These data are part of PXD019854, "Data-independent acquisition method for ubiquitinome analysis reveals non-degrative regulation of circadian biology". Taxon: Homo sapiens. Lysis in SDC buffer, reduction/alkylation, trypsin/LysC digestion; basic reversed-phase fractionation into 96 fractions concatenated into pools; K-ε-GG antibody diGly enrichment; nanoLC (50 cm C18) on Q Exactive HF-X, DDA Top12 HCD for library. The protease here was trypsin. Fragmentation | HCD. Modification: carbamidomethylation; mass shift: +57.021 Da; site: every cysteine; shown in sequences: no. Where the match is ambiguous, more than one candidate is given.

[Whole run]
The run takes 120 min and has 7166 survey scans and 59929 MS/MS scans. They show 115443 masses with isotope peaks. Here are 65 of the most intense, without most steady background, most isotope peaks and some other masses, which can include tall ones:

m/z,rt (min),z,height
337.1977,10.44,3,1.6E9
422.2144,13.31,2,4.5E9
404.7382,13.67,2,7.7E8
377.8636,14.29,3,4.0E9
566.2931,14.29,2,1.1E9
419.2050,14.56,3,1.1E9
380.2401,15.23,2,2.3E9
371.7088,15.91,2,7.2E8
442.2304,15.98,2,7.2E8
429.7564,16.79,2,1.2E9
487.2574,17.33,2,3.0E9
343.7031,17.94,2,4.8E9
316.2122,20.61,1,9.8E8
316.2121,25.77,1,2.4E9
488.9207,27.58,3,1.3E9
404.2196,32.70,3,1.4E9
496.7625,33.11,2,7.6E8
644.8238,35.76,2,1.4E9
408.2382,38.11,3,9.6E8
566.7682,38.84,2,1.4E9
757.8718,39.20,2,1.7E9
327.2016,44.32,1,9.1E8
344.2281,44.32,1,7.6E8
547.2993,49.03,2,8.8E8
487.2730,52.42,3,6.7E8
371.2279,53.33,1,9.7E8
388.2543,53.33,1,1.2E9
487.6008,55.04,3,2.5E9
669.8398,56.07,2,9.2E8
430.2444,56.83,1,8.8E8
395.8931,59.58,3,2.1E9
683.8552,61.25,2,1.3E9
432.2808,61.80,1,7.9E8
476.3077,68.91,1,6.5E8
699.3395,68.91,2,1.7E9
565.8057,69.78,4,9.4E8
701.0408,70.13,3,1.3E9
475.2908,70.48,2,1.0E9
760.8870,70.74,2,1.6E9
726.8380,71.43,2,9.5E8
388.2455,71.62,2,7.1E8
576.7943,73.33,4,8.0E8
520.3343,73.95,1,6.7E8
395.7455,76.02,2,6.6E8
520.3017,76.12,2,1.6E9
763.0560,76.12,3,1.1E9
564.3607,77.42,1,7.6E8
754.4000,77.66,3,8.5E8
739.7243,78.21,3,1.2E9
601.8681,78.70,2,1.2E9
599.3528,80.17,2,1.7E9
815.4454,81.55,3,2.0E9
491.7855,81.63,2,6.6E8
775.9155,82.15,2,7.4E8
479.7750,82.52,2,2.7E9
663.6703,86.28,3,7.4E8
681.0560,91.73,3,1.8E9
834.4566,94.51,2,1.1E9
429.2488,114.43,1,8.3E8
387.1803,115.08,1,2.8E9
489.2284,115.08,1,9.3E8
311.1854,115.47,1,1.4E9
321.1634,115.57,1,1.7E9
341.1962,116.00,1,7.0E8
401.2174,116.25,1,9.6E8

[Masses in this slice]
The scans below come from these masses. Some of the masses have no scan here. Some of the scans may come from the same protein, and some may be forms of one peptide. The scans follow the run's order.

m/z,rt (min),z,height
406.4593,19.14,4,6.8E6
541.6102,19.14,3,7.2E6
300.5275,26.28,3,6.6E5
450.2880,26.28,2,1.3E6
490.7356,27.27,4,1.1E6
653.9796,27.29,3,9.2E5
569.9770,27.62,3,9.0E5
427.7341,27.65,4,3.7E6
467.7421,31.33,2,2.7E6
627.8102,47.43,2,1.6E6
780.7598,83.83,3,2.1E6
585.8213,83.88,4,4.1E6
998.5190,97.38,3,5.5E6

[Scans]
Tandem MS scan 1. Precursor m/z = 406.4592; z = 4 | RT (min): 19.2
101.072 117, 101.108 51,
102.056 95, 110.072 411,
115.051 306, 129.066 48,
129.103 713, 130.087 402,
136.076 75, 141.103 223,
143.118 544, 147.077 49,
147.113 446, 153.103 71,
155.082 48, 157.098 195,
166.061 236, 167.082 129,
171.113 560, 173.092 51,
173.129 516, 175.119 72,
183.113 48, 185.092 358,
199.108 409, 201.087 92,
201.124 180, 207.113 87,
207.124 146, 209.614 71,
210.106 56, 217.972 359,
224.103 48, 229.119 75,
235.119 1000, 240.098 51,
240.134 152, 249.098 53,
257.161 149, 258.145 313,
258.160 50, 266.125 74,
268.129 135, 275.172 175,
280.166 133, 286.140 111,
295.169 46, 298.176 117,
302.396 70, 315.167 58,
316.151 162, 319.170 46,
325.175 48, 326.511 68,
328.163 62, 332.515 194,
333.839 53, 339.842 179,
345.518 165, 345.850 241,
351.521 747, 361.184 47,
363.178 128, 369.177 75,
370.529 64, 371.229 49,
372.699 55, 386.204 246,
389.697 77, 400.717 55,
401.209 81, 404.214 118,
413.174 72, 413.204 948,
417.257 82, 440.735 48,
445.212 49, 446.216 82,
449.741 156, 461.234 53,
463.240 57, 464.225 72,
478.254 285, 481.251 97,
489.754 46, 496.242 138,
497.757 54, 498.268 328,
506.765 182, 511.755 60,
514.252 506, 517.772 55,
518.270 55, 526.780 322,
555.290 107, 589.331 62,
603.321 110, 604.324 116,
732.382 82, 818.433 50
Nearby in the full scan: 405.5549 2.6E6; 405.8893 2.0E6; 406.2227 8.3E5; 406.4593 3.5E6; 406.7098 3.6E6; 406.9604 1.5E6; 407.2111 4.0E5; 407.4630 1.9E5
Assigned peaks: {"imm. Q": 101.072, "imm. K": 101.108, "imm. E": 102.056, "imm. H": 110.072, "y1-H2O": 129.103, "y1-NH3": 130.087, "y1": 147.113, "a2": 171.113, "b2": 199.108, "y2-H2O": 257.161, "a3": 258.145, "b3-H2O": 268.129, "y2": 275.172, "int. PSL-H2O": 280.166, "b3": 286.140, "int. PSL": 298.176, "y4-NH3++": 315.167, "int. SLD": 316.151, "int. PHQ": 363.178, "y8+++": 370.529, "y3-H2O": 386.204, "y3": 404.214, "int. PSLD": 413.204, "int. PHQT": 464.225, "b5-H2O": 496.242, "y7-H2O++": 497.757, "y7++": 506.765, "b5": 514.252, "y8++": 555.290}
Top hit: TPSLDPHQTK[GG]EQK
Certainty: 0.99
From: Signal transducer and activator of transcription 2 (STAT2, P52630)

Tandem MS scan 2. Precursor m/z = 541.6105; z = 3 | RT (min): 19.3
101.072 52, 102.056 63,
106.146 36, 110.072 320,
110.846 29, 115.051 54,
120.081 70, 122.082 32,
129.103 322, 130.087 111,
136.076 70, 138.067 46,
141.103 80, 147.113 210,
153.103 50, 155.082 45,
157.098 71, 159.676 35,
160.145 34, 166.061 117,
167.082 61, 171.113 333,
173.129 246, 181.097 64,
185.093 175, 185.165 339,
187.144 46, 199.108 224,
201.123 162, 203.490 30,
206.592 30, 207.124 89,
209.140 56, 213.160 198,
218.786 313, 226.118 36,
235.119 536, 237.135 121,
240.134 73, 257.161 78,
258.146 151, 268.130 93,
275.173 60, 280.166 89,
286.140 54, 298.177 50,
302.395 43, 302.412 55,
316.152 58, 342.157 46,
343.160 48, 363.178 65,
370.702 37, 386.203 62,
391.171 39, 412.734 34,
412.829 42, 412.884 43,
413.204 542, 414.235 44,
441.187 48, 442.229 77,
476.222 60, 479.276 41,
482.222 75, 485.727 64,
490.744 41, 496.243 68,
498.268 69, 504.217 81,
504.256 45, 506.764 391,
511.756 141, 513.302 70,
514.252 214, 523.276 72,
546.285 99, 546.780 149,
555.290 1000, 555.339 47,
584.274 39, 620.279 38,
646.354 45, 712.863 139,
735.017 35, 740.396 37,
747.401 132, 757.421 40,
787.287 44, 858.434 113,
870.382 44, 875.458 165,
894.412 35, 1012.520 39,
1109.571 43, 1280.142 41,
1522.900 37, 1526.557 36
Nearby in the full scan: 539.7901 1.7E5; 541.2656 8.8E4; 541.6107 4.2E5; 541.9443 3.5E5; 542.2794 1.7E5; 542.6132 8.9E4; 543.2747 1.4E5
The same neutral mass as scan 1, at another charge and at about the same time. The peaks in common include that scan's b2, b3, b5, y1, y2, y7++ and y8++.
Assigned peaks: {"imm. Q": 101.072, "imm. E": 102.056, "imm. H": 110.072, "y1-H2O": 129.103, "y1-NH3": 130.087, "y1": 147.113, "int. PS-CO": 157.098, "int. PS-H2O": 167.082, "a2": 171.113, "int. SL-CO": 173.129, "b2-H2O": 181.097, "int. PS": 185.093, "b2": 199.108, "int. SL": 201.123, "int. PH-CO": 207.124, "int. PH": 235.119, "y2-H2O": 257.161, "a3": 258.146, "b3-H2O": 268.130, "y2": 275.173, "int. PSL-H2O": 280.166, "b3": 286.140, "int. PSL": 298.177, "int. SLD": 316.152, "int. PHQ": 363.178, "y3-H2O": 386.203, "int. PSLD": 413.204, "b5-H2O": 496.243, "y7++": 506.764, "b5": 514.252, "y8-H2O++": 546.285, "y8-NH3++": 546.780, "y8++": 555.290, "y4": 646.354, "y11++": 712.863, "y5": 747.401, "y6-NH3": 858.434, "y6": 875.458, "y7": 1012.520, "y8": 1109.571}
Top hit: TPSLDPHQTK[GG]EQK
Certainty: 0.99
From: Signal transducer and activator of transcription 2 (STAT2, P52630)

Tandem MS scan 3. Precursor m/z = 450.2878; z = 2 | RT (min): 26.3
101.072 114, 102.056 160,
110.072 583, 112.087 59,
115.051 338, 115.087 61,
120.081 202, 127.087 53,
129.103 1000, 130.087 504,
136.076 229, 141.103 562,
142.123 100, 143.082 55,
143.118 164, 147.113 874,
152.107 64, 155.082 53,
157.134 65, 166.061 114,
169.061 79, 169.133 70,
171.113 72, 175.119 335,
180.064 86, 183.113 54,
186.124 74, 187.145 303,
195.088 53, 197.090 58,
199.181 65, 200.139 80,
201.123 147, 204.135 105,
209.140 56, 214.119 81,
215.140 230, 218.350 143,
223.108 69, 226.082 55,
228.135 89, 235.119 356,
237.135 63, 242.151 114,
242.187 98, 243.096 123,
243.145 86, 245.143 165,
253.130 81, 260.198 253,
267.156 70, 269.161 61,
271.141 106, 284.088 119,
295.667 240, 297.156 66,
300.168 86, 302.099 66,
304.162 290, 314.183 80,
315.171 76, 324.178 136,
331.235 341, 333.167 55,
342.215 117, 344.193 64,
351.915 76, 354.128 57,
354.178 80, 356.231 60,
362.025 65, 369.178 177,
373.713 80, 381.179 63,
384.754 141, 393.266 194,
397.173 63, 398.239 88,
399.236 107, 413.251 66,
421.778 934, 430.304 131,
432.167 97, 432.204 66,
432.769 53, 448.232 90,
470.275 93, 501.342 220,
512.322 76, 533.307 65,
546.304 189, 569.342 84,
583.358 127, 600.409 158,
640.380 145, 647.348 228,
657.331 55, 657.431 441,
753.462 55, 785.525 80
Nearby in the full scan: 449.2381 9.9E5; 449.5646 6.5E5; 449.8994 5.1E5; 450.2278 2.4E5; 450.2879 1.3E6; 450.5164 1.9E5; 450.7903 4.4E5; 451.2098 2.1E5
Assigned peaks: {"y1-H2O": 129.103, "y1-NH3": 130.087, "y1": 147.113, "int. GVA": 228.135, "int. AVA": 242.151, "y2-H2O": 242.187, "y2": 260.198, "b2": 300.168, "y3": 331.235, "b3": 399.236, "y4": 430.304, "b4": 470.275, "y5": 501.342, "b5": 569.342, "y6": 600.409, "b6": 640.380, "y7": 657.431, "b7": 753.462}
Top hit: K[GG]GVAVALK
Certainty: 0.99
From: a variant or close relative of Serine hydroxymethyltransferase, mitochondrial (SHMT2, P34897)

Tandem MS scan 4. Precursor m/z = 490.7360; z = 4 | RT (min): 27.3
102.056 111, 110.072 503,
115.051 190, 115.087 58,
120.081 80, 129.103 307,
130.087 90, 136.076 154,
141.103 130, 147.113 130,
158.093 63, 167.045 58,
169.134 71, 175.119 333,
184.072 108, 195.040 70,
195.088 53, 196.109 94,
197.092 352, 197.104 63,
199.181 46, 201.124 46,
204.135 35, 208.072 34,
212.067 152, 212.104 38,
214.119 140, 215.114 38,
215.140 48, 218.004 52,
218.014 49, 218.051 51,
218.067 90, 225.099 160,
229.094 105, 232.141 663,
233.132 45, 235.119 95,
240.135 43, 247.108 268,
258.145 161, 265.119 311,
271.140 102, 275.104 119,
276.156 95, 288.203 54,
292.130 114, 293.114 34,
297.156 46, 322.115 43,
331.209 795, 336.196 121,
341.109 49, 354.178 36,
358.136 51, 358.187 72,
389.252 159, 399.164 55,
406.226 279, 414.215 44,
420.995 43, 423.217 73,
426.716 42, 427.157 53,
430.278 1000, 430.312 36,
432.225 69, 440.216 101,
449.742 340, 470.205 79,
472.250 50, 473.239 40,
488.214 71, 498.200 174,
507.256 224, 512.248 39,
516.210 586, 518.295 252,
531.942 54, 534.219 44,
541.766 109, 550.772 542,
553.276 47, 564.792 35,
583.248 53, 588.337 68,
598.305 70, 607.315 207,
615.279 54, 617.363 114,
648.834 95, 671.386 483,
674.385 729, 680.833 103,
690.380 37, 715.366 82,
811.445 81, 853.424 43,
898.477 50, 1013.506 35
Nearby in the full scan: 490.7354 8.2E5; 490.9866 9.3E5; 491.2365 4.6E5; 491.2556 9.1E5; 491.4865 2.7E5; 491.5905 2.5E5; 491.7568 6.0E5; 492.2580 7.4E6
Assigned peaks: {"imm. E": 102.056, "imm. H": 110.072, "y1-NH3": 158.093, "y1": 175.119, "b2-NH3": 212.067, "b2": 229.094, "y2": 288.203, "b4-NH3++": 292.130, "b3-NH3": 341.109, "b3": 358.136, "y3": 389.252, "y7++": 406.226, "int. SDSH": 427.157, "y8++": 449.742, "y9++": 507.256, "y4": 518.295, "y10-H2O++": 541.766, "y10++": 550.772, "b4-NH3": 583.248, "y11-H2O++": 598.305, "y11++": 607.315, "y5": 617.363, "y12-CH4SO++": 648.834, "y6": 674.385, "y12++": 680.833, "y7": 811.445, "y8": 898.477, "y9": 1013.506}
Top hit: NNEK[GG]M[Oxidation]LSDSHGVETIR
Certainty: 0.99
From: Pleckstrin homology domain-containing family M member 1 (PLEKHM1, Q9Y4G2)

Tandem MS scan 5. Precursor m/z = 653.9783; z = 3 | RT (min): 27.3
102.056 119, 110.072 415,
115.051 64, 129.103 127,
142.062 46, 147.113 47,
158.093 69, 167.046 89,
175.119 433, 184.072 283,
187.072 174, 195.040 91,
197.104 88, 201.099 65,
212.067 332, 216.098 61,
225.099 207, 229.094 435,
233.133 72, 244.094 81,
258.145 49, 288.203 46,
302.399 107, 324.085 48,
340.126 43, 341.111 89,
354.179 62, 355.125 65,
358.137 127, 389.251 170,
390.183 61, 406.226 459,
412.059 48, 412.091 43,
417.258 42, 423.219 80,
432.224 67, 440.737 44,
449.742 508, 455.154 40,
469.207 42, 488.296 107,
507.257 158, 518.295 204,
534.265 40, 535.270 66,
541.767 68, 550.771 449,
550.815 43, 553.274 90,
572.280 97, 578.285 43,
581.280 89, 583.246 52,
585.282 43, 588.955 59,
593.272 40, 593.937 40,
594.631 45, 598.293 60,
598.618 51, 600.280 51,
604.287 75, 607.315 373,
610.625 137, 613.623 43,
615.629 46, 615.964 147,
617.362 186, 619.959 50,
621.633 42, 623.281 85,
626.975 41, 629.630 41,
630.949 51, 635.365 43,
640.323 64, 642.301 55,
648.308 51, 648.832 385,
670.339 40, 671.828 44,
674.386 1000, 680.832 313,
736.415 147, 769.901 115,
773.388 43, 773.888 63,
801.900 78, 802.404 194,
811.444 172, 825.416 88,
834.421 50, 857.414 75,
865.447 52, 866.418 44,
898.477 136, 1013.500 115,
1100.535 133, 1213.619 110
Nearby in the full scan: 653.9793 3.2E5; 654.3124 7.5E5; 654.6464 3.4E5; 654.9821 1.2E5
Same neutral mass as scan 4, in a different charge state and at about the same time. The peaks in common include that scan's y7++, y8, y8++, y9, y9++, y10++, y11++ and y12++.
Assigned peaks: {"imm. E": 102.056, "imm. H": 110.072, "y1-NH3": 158.093, "y1": 175.119, "int. SH-CO": 197.104, "a2": 201.099, "b2-NH3": 212.067, "int. NE-CO": 216.098, "int. SH": 225.099, "b2": 229.094, "int. NE": 244.094, "y2": 288.203, "b3-H2O": 340.126, "b3-NH3": 341.111, "b3": 358.137, "y3": 389.251, "int. K[GG]M[Oxidation]": 390.183, "y7++": 406.226, "y8-H2O++": 440.737, "y8++": 449.742, "y9++": 507.257, "y4": 518.295, "y10-H2O++": 541.767, "y10++": 550.771, "a4": 572.280, "b4-NH3": 583.246, "b4": 600.280, "y11++": 607.315, "y15+++": 615.964, "y5": 617.362, "precursor-NH3+++": 648.308, "y12-CH4SO++": 648.832, "y12-H2O++": 671.828, "y6": 674.386, "y12++": 680.832, "y13-CH4SO++": 769.901, "y13++": 801.900, "y7": 811.444, "y14-CH4SO++": 834.421, "y14-H2O++": 857.414, "y14++": 866.418, "y8": 898.477, "y9": 1013.500, "y10": 1100.535, "y11": 1213.619}
Top hit: NNEK[GG]M[Oxidation]LSDSHGVETIR
Certainty: 0.99
From: Pleckstrin homology domain-containing family M member 1 (PLEKHM1, Q9Y4G2)

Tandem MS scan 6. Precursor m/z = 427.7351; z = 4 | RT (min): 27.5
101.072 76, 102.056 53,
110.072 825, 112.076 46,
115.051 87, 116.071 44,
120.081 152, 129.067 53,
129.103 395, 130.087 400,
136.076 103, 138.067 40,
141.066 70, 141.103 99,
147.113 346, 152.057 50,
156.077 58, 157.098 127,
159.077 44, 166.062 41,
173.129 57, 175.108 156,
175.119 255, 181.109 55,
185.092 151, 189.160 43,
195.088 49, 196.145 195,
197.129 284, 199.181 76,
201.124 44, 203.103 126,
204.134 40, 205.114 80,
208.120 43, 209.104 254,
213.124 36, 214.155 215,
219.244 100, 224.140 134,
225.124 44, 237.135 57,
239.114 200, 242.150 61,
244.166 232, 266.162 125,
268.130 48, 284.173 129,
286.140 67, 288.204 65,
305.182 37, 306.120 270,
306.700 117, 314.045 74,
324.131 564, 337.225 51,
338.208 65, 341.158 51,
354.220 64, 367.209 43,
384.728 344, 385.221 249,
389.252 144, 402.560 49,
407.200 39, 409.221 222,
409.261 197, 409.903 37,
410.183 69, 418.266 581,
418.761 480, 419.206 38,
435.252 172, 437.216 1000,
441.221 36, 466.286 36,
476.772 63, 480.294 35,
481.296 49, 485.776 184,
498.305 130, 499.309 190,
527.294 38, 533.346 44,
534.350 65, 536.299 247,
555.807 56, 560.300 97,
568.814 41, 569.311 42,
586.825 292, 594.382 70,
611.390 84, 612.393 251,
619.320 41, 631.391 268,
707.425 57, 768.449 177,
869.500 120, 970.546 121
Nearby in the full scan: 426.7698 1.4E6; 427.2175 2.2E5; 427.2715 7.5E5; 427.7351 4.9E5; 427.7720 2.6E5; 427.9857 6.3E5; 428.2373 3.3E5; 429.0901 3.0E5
Assigned peaks: {"imm. H": 110.072, "y1": 175.119, "a2": 181.109, "b2": 209.104, "y2": 288.204, "b3-H2O": 306.120, "b3": 324.131, "y5++": 384.728, "y3": 389.252, "a4": 409.221, "b4-H2O": 419.206, "y6++": 435.252, "b4": 437.216, "y7-H2O++": 476.772, "y7++": 485.776, "y8-H2O++": 527.294, "y8++": 536.299, "y9++": 586.825, "b6-H2O": 619.320, "y4": 631.391, "y5": 768.449, "y6": 869.500, "y7": 970.546}
Top hit: HADIVTTTTHK[GG]TLR
Certainty: 0.99
From: Serine hydroxymethyltransferase, mitochondrial (SHMT2, P34897)

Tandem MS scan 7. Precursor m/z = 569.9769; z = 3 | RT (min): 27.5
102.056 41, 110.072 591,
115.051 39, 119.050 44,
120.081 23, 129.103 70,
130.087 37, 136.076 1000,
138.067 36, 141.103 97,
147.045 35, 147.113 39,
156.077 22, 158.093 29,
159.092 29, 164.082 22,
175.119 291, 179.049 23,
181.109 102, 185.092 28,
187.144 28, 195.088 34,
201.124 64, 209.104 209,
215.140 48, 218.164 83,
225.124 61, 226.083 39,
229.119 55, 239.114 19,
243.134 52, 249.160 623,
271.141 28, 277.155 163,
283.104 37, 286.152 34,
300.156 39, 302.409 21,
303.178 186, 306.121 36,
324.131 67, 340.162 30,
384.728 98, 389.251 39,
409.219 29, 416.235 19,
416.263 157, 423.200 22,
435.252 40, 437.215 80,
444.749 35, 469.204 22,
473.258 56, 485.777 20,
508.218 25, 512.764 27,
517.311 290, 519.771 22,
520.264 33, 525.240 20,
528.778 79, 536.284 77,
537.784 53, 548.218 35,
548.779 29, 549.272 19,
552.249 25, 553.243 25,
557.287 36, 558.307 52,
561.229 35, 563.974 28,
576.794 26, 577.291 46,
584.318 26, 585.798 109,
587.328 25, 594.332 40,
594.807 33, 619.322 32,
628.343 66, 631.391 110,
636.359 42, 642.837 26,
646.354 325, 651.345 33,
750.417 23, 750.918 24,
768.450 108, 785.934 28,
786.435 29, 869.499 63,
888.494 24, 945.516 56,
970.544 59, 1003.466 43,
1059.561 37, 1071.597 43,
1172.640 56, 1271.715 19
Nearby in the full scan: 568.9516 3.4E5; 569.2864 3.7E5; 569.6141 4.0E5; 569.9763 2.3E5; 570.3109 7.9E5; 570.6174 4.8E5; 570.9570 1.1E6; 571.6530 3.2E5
The same neutral mass as scan 6, at another charge and at about the same time. The peaks in common include scan 6's y3, y4, y5, y5++, y6, y6++, y7 and y7++.
Assigned peaks: {"imm. H": 110.072, "y1-NH3": 158.093, "y1": 175.119, "a2": 181.109, "b2": 209.104, "int. ADI": 300.156, "b3-H2O": 306.121, "b3": 324.131, "int. TTH": 340.162, "y5++": 384.728, "y3": 389.251, "a4": 409.219, "y6++": 435.252, "b4": 437.215, "y7++": 485.777, "b5": 536.284, "precursor-H2O+++": 563.974, "b6-H2O": 619.322, "y4": 631.391, "y10++": 636.359, "y12++": 750.417, "y12++ isotope": 750.918, "y5": 768.450, "y13++": 785.934, "y13++ isotope": 786.435, "y6": 869.499, "y7": 970.544, "y8": 1071.597, "y9": 1172.640, "y10": 1271.715}
Top hit: HADIVTTTTHK[GG]TLR
Certainty: 0.99
From: Serine hydroxymethyltransferase, mitochondrial (SHMT2, P34897)

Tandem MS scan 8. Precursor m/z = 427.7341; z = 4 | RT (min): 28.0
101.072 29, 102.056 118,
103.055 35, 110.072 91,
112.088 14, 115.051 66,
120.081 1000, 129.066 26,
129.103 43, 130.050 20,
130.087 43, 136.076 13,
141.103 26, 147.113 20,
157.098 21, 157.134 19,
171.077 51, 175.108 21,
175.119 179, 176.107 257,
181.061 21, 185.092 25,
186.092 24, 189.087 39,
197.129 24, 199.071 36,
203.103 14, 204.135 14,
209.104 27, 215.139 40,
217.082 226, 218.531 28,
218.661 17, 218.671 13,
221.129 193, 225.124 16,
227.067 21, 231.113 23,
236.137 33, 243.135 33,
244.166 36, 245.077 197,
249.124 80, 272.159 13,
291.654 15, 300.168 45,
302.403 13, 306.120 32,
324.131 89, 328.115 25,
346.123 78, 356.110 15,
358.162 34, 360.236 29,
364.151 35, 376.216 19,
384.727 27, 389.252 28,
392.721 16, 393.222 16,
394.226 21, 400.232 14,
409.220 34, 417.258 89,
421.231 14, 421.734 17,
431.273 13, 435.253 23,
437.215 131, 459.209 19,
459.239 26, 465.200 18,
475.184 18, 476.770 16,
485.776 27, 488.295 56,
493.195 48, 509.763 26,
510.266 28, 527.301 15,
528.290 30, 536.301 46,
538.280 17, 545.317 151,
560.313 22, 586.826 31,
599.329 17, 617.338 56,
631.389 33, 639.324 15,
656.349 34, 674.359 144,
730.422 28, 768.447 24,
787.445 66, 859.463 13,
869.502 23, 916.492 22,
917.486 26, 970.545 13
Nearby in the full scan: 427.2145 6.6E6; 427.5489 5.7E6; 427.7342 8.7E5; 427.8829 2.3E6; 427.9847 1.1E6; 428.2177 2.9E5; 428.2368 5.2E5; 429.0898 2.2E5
Same neutral mass as scan 7, at another charge and at about the same time. Recurring here: scan 7's y3, y4, y5, y5++, y6, y6++, y7 and y7++.
Assigned peaks: {"imm. H": 110.072, "imm. R-NH3": 112.088, "y1": 175.119, "b2": 209.104, "b3-H2O": 306.120, "b3": 324.131, "y5-NH3++": 376.216, "y5++": 384.727, "y3": 389.252, "a4": 409.220, "y6++": 435.253, "b4": 437.215, "y7-H2O++": 476.770, "y7++": 485.776, "y8++": 536.301, "y9++": 586.826, "y4": 631.389, "y5": 768.447, "y6": 869.502, "y7": 970.545}
Top hit: HADIVTTTTHK[GG]TLR
Certainty: 0.99
From: Serine hydroxymethyltransferase, mitochondrial (SHMT2, P34897)

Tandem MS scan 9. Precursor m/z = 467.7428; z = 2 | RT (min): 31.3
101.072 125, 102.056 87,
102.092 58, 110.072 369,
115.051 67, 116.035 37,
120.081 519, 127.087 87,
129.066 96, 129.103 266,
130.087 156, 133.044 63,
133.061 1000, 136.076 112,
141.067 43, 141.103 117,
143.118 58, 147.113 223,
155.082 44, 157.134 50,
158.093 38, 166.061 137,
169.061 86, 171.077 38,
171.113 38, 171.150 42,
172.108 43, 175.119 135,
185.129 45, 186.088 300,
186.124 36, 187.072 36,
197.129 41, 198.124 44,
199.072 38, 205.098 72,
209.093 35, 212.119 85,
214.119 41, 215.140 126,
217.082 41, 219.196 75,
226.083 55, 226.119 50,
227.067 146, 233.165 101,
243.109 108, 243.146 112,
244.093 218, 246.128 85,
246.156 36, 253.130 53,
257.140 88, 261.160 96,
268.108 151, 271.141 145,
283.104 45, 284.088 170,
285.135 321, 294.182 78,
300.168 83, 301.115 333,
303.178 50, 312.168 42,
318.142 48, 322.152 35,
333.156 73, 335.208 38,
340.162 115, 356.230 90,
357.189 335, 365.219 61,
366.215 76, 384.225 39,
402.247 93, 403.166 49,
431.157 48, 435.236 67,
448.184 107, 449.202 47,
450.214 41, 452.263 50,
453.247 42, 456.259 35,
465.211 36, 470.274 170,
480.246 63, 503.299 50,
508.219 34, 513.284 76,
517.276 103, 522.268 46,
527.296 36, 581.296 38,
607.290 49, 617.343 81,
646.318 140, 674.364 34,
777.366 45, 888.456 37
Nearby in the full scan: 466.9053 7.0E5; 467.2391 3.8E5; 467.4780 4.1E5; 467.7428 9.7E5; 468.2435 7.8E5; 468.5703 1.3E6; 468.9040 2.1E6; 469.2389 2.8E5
Assigned peaks: {"imm. Q": 101.072, "y1-H2O": 115.051, "y1-NH3": 116.035, "imm. F": 120.081, "y1": 133.061, "y2-H2O": 243.109, "y2-NH3": 244.093, "b4-H2O++": 300.168, "y3-NH3": 301.115, "y3": 318.142, "int. FGQ": 333.156, "b2-NH3": 340.162, "b2": 357.189, "y4-NH3": 448.184, "b3-H2O": 452.263, "b3-NH3": 453.247, "y4": 465.211, "b3": 470.274, "int. K[GG]LF": 503.299, "b4": 617.343, "b5": 674.364}
Top hit: NK[GG]LFGQN
Certainty: 0.98
From: Signal transducer and activator of transcription 2 (STAT2, P52630)

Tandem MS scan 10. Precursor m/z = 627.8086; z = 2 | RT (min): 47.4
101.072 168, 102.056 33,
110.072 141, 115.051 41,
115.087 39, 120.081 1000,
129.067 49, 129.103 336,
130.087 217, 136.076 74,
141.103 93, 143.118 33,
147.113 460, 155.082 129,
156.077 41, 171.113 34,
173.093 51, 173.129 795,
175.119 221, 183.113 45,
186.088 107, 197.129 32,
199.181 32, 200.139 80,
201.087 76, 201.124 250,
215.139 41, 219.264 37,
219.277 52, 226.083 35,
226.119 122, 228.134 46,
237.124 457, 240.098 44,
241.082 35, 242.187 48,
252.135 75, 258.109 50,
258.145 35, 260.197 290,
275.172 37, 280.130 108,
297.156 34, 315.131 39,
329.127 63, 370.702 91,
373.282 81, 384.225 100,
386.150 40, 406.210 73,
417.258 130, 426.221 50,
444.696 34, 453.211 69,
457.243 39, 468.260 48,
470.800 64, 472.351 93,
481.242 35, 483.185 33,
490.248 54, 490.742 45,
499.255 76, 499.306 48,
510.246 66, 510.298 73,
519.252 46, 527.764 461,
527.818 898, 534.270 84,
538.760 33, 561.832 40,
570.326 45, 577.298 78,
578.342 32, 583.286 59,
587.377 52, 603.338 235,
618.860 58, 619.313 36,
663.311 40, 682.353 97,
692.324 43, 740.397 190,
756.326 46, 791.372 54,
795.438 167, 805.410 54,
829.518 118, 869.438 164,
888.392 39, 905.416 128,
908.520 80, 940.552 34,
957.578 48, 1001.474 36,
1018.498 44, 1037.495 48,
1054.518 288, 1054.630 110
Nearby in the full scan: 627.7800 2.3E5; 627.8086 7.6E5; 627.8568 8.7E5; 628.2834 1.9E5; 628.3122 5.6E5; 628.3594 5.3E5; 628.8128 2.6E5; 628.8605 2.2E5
Assigned peaks: {"imm. Q": 101.072, "imm. E": 102.056, "imm. F": 120.081, "imm. Y": 136.076, "y2": 237.124, "b2": 406.210, "b6-NH3++": 444.696, "b6++": 453.211, "b3": 534.270, "b8++": 583.286, "b4": 663.311, "b5": 791.372, "b6-NH3": 888.392, "b6": 905.416, "b7-NH3": 1001.474, "b7": 1018.498}
Top hit: K[GG]YQEQNIFA
Certainty: 0.85
From: Pleckstrin homology domain-containing family M member 1 (PLEKHM1, Q9Y4G2)

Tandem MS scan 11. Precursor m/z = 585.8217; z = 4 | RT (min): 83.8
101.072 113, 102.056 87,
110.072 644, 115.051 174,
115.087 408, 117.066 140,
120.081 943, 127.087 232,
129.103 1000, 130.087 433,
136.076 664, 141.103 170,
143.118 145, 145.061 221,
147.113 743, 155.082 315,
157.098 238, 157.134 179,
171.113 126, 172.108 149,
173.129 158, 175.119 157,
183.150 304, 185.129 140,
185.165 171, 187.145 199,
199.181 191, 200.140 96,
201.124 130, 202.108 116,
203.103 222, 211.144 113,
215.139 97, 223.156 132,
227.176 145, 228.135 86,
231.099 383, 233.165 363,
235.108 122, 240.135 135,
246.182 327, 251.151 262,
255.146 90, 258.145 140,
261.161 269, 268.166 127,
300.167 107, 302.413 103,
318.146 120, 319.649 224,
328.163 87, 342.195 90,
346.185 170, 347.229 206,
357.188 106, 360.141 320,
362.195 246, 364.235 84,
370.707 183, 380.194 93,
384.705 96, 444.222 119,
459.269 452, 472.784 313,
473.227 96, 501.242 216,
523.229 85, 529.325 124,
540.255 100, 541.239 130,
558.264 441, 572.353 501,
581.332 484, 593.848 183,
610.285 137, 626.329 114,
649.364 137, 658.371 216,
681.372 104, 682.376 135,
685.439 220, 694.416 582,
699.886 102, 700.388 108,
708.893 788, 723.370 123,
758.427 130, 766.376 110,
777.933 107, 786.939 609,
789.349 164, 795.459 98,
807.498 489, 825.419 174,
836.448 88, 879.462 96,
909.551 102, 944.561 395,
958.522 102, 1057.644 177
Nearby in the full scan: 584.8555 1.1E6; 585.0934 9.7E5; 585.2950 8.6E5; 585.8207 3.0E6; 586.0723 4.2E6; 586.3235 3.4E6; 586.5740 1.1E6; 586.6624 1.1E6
Assigned peaks: {"imm. E": 102.056, "imm. H": 110.072, "a2": 117.066, "imm. F": 120.081, "int. GP-CO": 127.087, "y1-H2O": 129.103, "y1-NH3": 130.087, "int. LG-CO": 143.118, "b2": 145.061, "y1": 147.113, "int. GP": 155.082, "int. GV": 157.098, "int. LG": 171.113, "int. VT-CO": 173.129, "int. PL-CO": 183.150, "int. II-CO": 199.181, "int. VT": 201.124, "int. TE-CO": 203.103, "int. PL": 211.144, "int. LH-CO": 223.156, "int. II": 227.176, "int. TE": 231.099, "int. SF": 235.108, "int. GVT-H2O": 240.135, "y2": 246.182, "int. LH": 251.151, "int. GVT": 258.145, "int. GPL": 268.166, "int. K[GG]G": 300.167, "b6-NH3++": 319.649, "b6++": 328.163, "y3": 347.229, "int. NK[GG]": 357.188, "int. TEE": 360.141, "int. LHI": 364.235, "int. ELH": 380.194, "b7++": 384.705, "int. SNK[GG]": 444.222, "y8++": 472.784, "int. TEEL": 473.227, "b4": 501.242, "y9++": 529.325, "b5-H2O": 540.255, "b5-NH3": 541.239, "b5": 558.264, "y5": 581.332, "y10++": 593.848, "y11-H2O++": 649.364, "y11++": 658.371, "y6": 694.416, "y12-H2O++": 699.886, "y12-H2O++ isotope": 700.388, "y12++": 708.893, "y13++": 758.427, "y14-H2O++": 777.933, "y14++": 786.939, "y7": 807.498, "b8": 825.419, "y8": 944.561, "y9": 1057.644}
Top hit: GSNK[GG]GPLGVTEELHIISFTVK
Certainty: 0.99
From: Signal transducer and activator of transcription 2 (STAT2, P52630)
Likely also present: ALPGM[Oxidation]GTTIDVILINGR [z=3] - y1 175.119, b2 185.129, y3 346.185, y4 459.269, y5 572.353, y6 685.439

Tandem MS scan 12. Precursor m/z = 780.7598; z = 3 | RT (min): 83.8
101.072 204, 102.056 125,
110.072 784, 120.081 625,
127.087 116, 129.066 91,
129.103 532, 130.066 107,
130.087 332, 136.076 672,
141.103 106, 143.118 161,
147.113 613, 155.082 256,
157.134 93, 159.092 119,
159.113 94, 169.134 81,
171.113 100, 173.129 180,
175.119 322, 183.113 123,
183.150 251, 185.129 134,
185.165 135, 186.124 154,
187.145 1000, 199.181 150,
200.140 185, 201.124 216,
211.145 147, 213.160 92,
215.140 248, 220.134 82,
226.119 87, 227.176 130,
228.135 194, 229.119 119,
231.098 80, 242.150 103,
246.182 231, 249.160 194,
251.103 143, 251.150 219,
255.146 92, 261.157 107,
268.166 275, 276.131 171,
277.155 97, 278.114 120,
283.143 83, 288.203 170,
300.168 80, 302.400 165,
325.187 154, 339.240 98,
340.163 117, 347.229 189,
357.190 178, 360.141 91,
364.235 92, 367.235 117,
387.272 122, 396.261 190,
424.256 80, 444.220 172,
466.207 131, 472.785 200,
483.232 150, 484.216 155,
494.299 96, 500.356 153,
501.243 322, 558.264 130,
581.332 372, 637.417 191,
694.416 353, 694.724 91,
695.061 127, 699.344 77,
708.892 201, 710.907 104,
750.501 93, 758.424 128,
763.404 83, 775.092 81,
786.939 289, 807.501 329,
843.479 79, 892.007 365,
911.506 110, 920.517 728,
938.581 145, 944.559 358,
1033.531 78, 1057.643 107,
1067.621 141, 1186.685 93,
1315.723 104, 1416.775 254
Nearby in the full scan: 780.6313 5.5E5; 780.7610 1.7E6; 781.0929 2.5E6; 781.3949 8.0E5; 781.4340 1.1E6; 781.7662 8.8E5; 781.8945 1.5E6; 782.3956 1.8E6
The same neutral mass as scan 11, in a different charge state and at about the same time. Recurring here: scan 11's y6, y7, y8, y8++, y9, y12++, y13++ and y14++.
Assigned peaks: {"imm. E": 102.056, "imm. H": 110.072, "imm. F": 120.081, "y1-H2O": 129.103, "y1-NH3": 130.087, "y1": 147.113, "y2": 246.182, "int. GPL": 268.166, "int. GPLG": 325.187, "y3": 347.229, "int. TEE": 360.141, "int. LHI": 364.235, "int. PLGV": 367.235, "int. SNK[GG]": 444.220, "y8++": 472.785, "b4-H2O": 483.232, "b4-NH3": 484.216, "y4": 494.299, "b4": 501.243, "b5": 558.264, "y5": 581.332, "y6": 694.416, "y18+++": 694.724, "y18+++ isotope": 695.061, "y12++": 708.892, "y13++": 758.424, "y14++": 786.939, "y7": 807.501, "y15++": 843.479, "y16++": 892.007, "y17-H2O++": 911.506, "y17++": 920.517, "y8": 944.559, "y9": 1057.643, "y10": 1186.685, "y11": 1315.723, "y12": 1416.775}
Top hit: GSNK[GG]GPLGVTEELHIISFTVK
Certainty: 0.99
From: Signal transducer and activator of transcription 2 (STAT2, P52630)

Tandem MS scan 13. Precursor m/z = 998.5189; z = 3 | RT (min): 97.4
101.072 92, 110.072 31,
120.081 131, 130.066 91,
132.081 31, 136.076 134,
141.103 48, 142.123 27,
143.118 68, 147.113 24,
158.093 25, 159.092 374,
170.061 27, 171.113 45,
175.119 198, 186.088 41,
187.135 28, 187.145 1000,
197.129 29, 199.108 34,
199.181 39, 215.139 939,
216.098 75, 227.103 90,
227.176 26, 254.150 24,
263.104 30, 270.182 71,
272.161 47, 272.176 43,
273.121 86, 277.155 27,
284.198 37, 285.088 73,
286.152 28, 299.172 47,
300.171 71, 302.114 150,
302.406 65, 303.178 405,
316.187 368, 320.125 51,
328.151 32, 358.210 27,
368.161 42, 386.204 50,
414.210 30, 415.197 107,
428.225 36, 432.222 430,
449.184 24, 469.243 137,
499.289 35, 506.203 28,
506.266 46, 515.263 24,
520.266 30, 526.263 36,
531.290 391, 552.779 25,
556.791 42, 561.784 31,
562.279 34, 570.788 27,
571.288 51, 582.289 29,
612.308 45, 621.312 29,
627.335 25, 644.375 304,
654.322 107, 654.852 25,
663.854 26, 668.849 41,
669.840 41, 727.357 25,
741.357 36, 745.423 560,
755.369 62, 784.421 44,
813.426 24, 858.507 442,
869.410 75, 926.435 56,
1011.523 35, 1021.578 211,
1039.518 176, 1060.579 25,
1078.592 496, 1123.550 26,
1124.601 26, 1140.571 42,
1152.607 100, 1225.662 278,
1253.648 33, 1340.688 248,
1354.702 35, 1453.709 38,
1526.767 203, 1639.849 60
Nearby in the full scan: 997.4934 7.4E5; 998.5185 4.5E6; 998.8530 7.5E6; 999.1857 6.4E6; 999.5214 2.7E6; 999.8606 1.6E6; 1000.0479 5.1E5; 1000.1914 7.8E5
Assigned peaks: {"imm. Q": 101.072, "imm. F": 120.081, "imm. Y": 136.076, "int. GL-CO": 143.118, "y1-NH3": 158.093, "imm. W": 159.092, "int. GL": 171.113, "y1": 175.119, "int. GQ": 186.088, "a2": 187.145, "b2-H2O": 197.129, "int. TP": 199.108, "int. LI-CO": 199.181, "b2": 215.139, "int. QS": 216.098, "int. PE": 227.103, "int. LI": 227.176, "int. DF": 263.104, "int. IW-CO": 272.176, "int. GQS": 273.121, "int. YL": 277.155, "int. GLI": 284.198, "y2-NH3": 286.152, "int. QGL": 299.172, "int. IW": 300.171, "int. WD": 302.114, "y2": 303.178, "b3": 316.187, "int. DFG": 320.125, "int. TPE": 328.151, "int. FGY": 368.161, "int. SQGL": 386.204, "y3-H2O": 414.210, "y3-NH3": 415.197, "int. K[GG]GQ": 428.225, "y3": 432.222, "int. WDF": 449.184, "int. PEK[GG]": 469.243, "int. WDFG": 506.203, "int. PEK[GG]G": 526.263, "y4": 531.290, "b11-H2O++": 612.308, "b11++": 621.312, "y5": 644.375, "int. PEK[GG]GQ": 654.322, "b12-H2O++": 668.849, "int. PEK[GG]GQS": 741.357, "y6": 745.423, "y12-NH3++": 755.369, "b6": 784.421, "y7": 858.507, "y8": 1021.578, "b9-NH3": 1039.518, "y9-H2O": 1060.579, "y9": 1078.592, "y10": 1225.662, "y11": 1340.688, "b12": 1354.702, "y12": 1526.767, "y13": 1639.849}
Top hit: TLTPEK[GG]GQSQGLIWDFGYLTLVEQR
Certainty: 0.99
From: Signal transducer and activator of transcription 2 (STAT2, P52630)

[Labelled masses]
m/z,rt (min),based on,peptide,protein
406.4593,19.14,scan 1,TPSLDPHQTK[GG]EQK,STAT2
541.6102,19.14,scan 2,TPSLDPHQTK[GG]EQK,STAT2
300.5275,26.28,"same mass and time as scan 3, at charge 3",K[GG]GVAVALK,a variant or close relative of SHMT2
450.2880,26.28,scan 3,K[GG]GVAVALK,a variant or close relative of SHMT2
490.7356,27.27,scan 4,NNEK[GG]M[Oxidation]LSDSHGVETIR,PLEKHM1
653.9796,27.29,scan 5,NNEK[GG]M[Oxidation]LSDSHGVETIR,PLEKHM1
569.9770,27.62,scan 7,HADIVTTTTHK[GG]TLR,SHMT2
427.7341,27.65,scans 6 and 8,HADIVTTTTHK[GG]TLR,SHMT2
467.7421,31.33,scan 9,NK[GG]LFGQN,STAT2
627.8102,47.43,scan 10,K[GG]YQEQNIFA,PLEKHM1
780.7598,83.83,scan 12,GSNK[GG]GPLGVTEELHIISFTVK,STAT2
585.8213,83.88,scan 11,GSNK[GG]GPLGVTEELHIISFTVK,STAT2
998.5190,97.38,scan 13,TLTPEK[GG]GQSQGLIWDFGYLTLVEQR,STAT2

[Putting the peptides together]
- Scans 1, 2, 9, 11, 12 and 13: 4 peptides of Signal transducer and activator of transcription 2 (STAT2, P52630). These scans cover residues 185-197, 385-409, 416-436 and 522-528 of its 851 residues.
- Scans 3, 6, 7 and 8: 2 peptides of Serine hydroxymethyltransferase, mitochondrial (SHMT2, P34897) or of its close relatives.
- Scans 4, 5 and 10: 2 peptides of Pleckstrin homology domain-containing family M member 1 (PLEKHM1, Q9Y4G2). These scans cover residues 717-732 and 1048-1056 of its 1056 residues.